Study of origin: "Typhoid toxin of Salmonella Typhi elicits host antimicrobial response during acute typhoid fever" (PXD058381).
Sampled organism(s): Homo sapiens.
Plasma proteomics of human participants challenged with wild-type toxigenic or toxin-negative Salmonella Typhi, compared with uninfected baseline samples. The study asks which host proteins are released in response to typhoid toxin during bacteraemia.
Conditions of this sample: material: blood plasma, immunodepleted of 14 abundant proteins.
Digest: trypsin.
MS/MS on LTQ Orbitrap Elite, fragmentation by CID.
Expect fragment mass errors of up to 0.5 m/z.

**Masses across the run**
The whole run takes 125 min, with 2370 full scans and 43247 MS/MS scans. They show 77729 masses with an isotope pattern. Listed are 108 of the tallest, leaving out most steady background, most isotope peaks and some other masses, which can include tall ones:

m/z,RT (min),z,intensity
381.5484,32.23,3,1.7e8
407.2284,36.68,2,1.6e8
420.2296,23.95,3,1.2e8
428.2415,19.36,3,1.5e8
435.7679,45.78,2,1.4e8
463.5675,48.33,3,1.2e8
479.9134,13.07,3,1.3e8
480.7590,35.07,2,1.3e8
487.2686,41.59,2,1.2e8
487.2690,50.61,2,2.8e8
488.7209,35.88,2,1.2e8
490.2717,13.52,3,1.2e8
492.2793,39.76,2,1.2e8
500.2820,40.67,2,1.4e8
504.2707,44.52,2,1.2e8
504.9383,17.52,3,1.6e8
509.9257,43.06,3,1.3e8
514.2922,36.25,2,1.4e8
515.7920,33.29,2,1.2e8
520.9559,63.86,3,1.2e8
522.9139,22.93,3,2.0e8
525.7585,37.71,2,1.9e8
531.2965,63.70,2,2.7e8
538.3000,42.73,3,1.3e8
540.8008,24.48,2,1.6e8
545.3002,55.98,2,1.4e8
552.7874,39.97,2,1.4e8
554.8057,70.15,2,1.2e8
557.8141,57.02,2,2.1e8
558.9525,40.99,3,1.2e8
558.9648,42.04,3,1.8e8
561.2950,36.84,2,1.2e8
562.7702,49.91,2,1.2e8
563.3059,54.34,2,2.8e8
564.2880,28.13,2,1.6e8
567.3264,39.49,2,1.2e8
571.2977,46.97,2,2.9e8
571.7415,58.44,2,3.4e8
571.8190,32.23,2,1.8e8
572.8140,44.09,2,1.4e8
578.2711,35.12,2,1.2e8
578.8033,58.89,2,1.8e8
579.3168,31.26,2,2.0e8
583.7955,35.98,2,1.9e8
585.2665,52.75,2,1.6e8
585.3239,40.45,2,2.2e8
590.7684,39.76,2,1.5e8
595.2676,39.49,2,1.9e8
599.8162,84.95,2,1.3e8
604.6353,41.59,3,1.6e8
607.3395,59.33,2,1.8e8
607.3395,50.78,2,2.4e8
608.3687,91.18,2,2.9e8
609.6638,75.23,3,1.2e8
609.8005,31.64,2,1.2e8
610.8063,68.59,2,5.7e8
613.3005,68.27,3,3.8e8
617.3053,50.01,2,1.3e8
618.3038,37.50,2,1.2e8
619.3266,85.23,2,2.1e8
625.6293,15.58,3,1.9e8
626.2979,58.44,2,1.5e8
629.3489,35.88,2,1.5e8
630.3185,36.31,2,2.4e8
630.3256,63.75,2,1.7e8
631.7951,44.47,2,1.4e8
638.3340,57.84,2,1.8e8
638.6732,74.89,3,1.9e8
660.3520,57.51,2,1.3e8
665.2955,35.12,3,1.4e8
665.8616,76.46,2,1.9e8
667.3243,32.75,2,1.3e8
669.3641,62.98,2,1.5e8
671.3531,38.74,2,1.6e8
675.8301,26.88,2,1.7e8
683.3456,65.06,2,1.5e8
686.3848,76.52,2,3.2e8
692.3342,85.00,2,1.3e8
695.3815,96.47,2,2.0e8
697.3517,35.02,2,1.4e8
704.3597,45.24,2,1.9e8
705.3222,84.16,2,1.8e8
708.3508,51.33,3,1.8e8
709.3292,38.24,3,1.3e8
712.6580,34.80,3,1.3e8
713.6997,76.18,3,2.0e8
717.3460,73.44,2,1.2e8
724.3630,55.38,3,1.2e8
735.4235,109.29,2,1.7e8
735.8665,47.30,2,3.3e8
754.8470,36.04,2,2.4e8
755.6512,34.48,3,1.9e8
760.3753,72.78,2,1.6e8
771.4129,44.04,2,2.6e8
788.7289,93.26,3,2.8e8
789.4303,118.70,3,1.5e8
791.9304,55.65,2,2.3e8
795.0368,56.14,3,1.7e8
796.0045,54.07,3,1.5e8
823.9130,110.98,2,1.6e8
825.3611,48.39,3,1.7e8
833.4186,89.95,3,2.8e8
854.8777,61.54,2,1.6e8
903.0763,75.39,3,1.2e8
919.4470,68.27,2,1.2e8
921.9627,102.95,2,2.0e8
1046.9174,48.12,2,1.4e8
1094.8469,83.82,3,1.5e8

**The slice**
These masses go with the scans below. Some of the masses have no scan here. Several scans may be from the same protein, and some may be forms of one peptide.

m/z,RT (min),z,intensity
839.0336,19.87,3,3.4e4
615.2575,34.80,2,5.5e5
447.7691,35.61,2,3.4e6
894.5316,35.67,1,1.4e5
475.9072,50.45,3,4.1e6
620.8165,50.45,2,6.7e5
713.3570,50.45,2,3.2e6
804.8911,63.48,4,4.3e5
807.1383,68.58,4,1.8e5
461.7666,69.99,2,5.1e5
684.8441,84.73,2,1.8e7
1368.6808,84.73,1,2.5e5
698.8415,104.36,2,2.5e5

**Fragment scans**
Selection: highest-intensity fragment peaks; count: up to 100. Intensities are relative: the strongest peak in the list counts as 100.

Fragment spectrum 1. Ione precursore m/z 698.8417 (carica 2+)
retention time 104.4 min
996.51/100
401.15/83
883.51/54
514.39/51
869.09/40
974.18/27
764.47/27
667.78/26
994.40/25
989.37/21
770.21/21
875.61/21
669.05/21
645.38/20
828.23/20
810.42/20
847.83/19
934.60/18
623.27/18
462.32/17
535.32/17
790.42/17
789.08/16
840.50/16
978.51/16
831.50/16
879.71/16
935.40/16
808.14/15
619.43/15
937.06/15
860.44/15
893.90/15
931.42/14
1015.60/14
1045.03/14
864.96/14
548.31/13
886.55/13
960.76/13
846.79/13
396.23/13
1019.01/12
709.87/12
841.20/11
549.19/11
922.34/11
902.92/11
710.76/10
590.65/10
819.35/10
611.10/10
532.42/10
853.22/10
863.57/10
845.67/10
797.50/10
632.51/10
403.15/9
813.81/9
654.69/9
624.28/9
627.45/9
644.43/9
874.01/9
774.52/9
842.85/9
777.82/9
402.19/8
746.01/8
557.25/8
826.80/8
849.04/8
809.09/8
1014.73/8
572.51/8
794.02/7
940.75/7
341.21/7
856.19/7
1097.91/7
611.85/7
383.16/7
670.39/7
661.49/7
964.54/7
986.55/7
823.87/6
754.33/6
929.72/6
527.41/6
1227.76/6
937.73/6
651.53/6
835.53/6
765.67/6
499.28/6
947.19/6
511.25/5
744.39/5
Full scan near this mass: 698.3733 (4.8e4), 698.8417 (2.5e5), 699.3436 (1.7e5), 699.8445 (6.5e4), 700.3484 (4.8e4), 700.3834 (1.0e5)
Fragment assignments:
401.15	y3
514.39	y4
627.45	y5
774.52	y6
831.50	y7
994.40	y8
403.15	b4
623.27	b6
770.21	b7
883.51	b8
996.51	b9
383.16	y3-H2O
978.51	b9-H2O
548.31	b5-H2O or y9(2+)
402.19	y3 M+1
624.28	b6 M+1
Putative IDs:
1. [Formyl]-DTGTYGFLLPER (confidence 85%)

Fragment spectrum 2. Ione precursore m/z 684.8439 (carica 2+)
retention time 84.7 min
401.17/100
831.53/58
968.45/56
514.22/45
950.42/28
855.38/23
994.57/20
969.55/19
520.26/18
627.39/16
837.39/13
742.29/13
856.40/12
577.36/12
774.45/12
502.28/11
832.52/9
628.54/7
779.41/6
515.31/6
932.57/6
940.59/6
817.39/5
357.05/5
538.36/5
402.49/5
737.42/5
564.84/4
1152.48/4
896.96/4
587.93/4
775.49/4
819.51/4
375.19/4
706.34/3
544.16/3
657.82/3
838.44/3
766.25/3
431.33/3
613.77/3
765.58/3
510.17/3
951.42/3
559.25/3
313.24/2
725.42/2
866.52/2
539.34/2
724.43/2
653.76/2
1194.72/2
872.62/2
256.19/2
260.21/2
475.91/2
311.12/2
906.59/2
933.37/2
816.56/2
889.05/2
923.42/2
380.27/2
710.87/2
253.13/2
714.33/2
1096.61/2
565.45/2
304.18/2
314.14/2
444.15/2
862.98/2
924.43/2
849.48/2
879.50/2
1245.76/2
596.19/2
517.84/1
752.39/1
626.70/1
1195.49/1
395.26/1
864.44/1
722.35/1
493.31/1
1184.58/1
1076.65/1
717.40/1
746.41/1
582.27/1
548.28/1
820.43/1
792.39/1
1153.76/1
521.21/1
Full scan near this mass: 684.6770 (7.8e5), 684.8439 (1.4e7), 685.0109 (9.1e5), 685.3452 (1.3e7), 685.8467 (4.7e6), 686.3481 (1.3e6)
Compared with scan 1, the neutral mass is about 28.00 Da lighter. The peaks in common include that scan's y3, y4, y5, y6, y7 and y8. Shifted by that mass: that scan's b4 to 375.19, b7 to 742.29, b8 to 855.38, b9 to 968.45.
Fragment assignments:
401.17	y3
514.22	y4
627.39	y5
774.45	y6
831.53	y7
994.57	y8
375.19	b4
538.36	b5
742.29	b7
855.38	b8
968.45	b9
256.19	b3-H2O
357.05	b4-H2O
520.26	b5-H2O
724.43	b7-H2O
837.39	b8-H2O
950.42	b9-H2O
510.17	a5
515.31	y4 M+1
521.21	b5-H2O M+1
628.54	y5 M+1
775.49	y6 M+1
832.52	y7 M+1
838.44	b8-H2O M+1
856.40	b8 M+1
951.42	b9-H2O M+1
969.55	b9 M+1
Putative IDs:
1. DTGTYGFLLPER (confidence 99%)

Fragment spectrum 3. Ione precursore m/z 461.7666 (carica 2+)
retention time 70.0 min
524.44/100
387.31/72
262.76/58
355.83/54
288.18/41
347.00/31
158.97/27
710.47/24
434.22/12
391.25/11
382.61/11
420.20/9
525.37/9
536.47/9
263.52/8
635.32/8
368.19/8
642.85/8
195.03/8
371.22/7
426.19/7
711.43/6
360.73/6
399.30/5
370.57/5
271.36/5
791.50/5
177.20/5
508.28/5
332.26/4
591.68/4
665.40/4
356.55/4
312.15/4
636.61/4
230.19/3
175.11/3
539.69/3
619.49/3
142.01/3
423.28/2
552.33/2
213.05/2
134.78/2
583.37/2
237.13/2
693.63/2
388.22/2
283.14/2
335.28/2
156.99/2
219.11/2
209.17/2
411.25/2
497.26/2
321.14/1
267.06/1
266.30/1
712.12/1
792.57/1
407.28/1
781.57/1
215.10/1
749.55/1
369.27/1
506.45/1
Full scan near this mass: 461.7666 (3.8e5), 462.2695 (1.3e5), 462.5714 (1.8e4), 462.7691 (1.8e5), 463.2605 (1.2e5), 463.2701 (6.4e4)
Fragment assignments:
175.11	y1
288.18	y2
387.31	y3
524.44	y4
262.76	y4(2+)
710.47	y5
355.83	y5(2+)
391.25	y6(2+)
142.01	b1
213.05	b2
399.30	b3
536.47	b4
635.32	b5
195.03	b2-H2O
371.22	a3
508.28	a4
158.97	imm W
388.22	y3 M+1
525.37	y4 M+1
711.43	y5 M+1
Putative IDs:
1. [Formyl]-IAWHVIR (confidence 90%)

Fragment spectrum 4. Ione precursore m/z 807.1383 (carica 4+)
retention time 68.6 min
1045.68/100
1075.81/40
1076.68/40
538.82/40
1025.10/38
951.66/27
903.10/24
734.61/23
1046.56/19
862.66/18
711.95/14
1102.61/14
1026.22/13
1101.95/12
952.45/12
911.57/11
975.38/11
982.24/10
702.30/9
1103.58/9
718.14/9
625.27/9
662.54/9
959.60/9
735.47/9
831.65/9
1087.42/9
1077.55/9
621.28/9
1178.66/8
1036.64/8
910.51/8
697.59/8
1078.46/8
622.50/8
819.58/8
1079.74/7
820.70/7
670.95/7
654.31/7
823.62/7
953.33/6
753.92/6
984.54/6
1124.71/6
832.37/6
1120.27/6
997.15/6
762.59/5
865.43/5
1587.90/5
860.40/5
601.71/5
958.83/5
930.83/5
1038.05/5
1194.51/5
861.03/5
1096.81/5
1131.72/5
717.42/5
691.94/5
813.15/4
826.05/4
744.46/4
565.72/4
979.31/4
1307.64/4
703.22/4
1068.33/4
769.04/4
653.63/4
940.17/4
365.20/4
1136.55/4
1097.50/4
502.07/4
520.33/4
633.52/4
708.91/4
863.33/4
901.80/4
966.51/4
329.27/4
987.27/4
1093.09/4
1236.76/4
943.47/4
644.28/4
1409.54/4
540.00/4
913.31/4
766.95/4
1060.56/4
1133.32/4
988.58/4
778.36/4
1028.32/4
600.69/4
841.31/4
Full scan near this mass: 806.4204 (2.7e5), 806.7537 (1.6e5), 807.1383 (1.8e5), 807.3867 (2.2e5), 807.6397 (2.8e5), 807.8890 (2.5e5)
Fragment assignments:
621.28	y6
865.43	y8
979.31	y9
538.82	y10(2+)
984.54	b8
951.66	b17(2+)
1025.10	b18(2+)
1075.81	b19(2+)
831.65	b22(3+)
966.51	b8-H2O
Putative IDs:
1. C[Pyro-carbamidomethyl]KEVKVEKPTADAEAYVFTPNMIC[Carbamidomethyl]AGGEK (confidence 35%)

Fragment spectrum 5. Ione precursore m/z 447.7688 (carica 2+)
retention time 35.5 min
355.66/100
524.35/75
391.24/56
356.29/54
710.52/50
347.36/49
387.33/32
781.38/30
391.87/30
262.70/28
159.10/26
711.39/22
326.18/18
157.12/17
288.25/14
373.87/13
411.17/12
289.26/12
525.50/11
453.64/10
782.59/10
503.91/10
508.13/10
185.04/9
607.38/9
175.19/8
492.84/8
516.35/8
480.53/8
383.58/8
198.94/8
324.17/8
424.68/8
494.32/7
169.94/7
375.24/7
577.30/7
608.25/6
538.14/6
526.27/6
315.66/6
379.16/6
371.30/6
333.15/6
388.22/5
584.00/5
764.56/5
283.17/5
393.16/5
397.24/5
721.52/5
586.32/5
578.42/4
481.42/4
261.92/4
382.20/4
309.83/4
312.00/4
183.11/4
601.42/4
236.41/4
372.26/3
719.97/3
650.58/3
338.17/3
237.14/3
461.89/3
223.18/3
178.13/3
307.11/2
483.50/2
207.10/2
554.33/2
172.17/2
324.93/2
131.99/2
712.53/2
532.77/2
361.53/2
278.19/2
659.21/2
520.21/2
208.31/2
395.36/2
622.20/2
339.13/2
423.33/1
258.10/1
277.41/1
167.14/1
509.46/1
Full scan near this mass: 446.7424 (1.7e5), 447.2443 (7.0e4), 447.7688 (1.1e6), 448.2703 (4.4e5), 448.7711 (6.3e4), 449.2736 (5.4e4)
Compared with scan 3, the neutral mass is about 28.00 Da lighter. The peaks in common include scan 3's y1, y2, y3, y4, y4(2+), y5, y5(2+) and y6(2+). Shifted by that mass: that scan's b2 to 185.04, b3 to 371.30, b4 to 508.13, b5 to 607.38.
Fragment assignments:
175.19	y1
288.25	y2
387.33	y3
524.35	y4
262.70	y4(2+)
710.52	y5
355.66	y5(2+)
781.38	y6
391.24	y6(2+)
185.04	b2
371.30	b3
508.13	b4
607.38	b5
157.12	a2 or y1-H2O
159.10	imm W
388.22	y3 M+1
525.50	y4 M+1
711.39	y5 M+1
Putative IDs:
1. IAWHVIR (confidence 99%)

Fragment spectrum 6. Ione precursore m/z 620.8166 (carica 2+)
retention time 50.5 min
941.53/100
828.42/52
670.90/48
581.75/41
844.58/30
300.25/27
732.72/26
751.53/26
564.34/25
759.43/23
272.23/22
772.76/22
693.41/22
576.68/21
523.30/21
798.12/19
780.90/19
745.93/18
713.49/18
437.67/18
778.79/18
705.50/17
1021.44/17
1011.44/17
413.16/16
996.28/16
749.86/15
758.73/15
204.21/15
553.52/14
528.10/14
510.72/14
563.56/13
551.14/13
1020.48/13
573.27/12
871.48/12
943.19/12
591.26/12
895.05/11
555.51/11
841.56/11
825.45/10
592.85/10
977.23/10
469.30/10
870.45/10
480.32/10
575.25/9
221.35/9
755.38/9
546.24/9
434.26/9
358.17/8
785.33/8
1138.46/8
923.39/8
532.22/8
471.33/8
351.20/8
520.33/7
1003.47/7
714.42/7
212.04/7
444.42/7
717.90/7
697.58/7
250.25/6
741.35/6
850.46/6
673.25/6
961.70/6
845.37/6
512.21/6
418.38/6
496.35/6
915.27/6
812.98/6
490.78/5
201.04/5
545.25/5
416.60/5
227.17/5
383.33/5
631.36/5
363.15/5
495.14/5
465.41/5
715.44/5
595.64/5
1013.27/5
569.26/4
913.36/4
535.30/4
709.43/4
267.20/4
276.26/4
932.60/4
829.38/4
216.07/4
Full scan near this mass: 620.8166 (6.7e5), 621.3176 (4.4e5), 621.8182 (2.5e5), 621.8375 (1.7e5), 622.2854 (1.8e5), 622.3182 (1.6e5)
Fragment assignments:
383.33	y3
496.35	y4
553.52	y5
713.49	y6
828.42	y7
941.53	y8
471.33	y8(2+)
564.34	y9(2+)
300.25	b2
413.16	b3
272.23	a2
714.42	y6 M+1
829.38	y7 M+1
Putative IDs:
1. IWIDC[Carbamidomethyl]GIHAR (confidence 99%)

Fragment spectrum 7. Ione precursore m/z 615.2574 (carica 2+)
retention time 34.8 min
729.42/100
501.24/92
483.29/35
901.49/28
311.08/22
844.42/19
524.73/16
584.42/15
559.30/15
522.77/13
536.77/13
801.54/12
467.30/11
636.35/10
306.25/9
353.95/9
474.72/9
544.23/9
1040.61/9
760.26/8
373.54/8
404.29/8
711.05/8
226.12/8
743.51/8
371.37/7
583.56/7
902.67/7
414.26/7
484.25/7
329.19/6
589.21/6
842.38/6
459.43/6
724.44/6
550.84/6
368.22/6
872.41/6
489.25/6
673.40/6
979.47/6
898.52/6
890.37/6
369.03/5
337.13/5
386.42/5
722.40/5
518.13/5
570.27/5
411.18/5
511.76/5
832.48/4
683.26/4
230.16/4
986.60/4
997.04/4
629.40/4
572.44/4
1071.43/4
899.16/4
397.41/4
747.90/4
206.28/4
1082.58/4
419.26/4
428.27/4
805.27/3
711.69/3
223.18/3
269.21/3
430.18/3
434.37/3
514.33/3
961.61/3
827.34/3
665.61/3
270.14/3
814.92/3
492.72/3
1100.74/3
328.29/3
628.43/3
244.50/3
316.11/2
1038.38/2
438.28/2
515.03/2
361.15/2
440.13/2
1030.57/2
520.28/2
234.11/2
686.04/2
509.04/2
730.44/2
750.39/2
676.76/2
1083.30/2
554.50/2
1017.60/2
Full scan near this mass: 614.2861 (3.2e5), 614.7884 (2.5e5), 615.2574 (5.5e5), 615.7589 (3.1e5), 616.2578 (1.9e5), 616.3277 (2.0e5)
Fragment assignments:
404.29	y3
729.42	y6
844.42	y7
901.49	y8
329.19	b2
311.08	b2-H2O
368.22	b3-H2O
483.29	y4-H2O or b4-H2O
501.24	b4 or y4
730.44	y6 M+1
902.67	y8 M+1
Putative IDs:
1. [Formyl]-YHGDPMPC[Carbamidomethyl]PK (confidence 90%)

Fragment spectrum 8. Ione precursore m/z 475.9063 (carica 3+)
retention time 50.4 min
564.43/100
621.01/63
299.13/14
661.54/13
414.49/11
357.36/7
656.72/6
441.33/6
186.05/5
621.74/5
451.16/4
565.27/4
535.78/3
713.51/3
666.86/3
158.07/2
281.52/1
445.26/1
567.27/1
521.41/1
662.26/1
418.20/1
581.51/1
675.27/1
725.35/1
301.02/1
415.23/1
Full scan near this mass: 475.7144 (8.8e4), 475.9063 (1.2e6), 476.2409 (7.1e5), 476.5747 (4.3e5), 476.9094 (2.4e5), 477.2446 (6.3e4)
Fragment assignments:
564.43	y9(2+)
621.01	y10(2+)
656.72	y11(2+)
186.05	b2
299.13	b3
414.49	y10(3+) or y7(2+)
Putative IDs:
1. NAIWIDC[Carbamidomethyl]GIHAR (confidence 90%)

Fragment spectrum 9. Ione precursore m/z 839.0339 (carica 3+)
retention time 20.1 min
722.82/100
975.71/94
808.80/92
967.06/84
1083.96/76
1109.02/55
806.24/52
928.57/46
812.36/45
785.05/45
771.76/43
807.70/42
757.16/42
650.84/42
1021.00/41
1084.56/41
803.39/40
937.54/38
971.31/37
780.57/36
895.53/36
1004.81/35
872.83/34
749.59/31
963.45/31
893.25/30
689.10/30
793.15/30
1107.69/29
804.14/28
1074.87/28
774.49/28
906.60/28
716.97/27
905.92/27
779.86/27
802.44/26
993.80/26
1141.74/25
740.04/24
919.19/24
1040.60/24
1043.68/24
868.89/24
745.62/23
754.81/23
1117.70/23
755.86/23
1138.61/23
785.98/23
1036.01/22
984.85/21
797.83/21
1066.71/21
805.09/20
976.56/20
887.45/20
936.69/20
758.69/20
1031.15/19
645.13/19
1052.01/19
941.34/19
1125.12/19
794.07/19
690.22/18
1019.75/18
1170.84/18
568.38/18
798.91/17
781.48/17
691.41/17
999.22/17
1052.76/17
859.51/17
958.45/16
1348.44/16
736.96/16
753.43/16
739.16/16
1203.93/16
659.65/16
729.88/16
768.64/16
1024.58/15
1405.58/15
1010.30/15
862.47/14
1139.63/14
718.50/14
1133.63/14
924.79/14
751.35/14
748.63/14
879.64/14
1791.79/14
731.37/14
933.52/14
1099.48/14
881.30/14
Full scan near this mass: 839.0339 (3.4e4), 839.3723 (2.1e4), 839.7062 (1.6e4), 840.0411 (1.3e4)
Fragment assignments:
780.57	y6
895.53	y7
1010.30	y8
1138.61	y9
749.59	y12(2+)
971.31	y16(2+)
1021.00	y17(2+)
774.49	b7
753.43	b13(2+)
1141.74	b19(2+)
859.51	b15-H2O(2+)
781.48	y6 M+1
1139.63	y9 M+1
Putative IDs:
1. DYPVVSIEDPFDQDDW[Dioxidation]AAWSK (confidence 20%)
2. DYPVVSIEDPFDQDDWAAW[Dioxidation]SK (confidence 20%)

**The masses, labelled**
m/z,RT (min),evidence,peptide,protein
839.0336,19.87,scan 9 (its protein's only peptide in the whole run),DYPVVSIEDPFDQDDW[Dioxidation]AAWSK (only a guess),"ENO2, if the peptide is right (rests on one peptide)"
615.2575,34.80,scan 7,[Formyl]-YHGDPMPC[Carbamidomethyl]PK,C1S
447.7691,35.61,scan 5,IAWHVIR,CPB2
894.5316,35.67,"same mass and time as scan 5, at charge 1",IAWHVIR,CPB2
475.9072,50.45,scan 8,NAIWIDC[Carbamidomethyl]GIHAR,CPB2
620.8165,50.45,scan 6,IWIDC[Carbamidomethyl]GIHAR,CPB2
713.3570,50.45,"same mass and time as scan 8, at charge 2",NAIWIDC[Carbamidomethyl]GIHAR,CPB2
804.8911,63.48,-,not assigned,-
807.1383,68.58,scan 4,C[Pyro-carbamidomethyl]KEVKVEKPTADAEAYVFTPNMIC[Carbamidomethyl]AGGEK (only a guess),"C1S, if the peptide is right"
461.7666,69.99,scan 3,[Formyl]-IAWHVIR,CPB2
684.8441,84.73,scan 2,DTGTYGFLLPER,CPB2
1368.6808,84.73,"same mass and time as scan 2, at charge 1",DTGTYGFLLPER,CPB2
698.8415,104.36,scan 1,[Formyl]-DTGTYGFLLPER,CPB2

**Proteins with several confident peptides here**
- Scans 1, 2, 3, 5, 6 and 8: 4 peptides of Carboxypeptidase B2 (CPB2, Q96IY4). These scans cover residues 172-183, 388-399 and 415-421 of its 423 residues.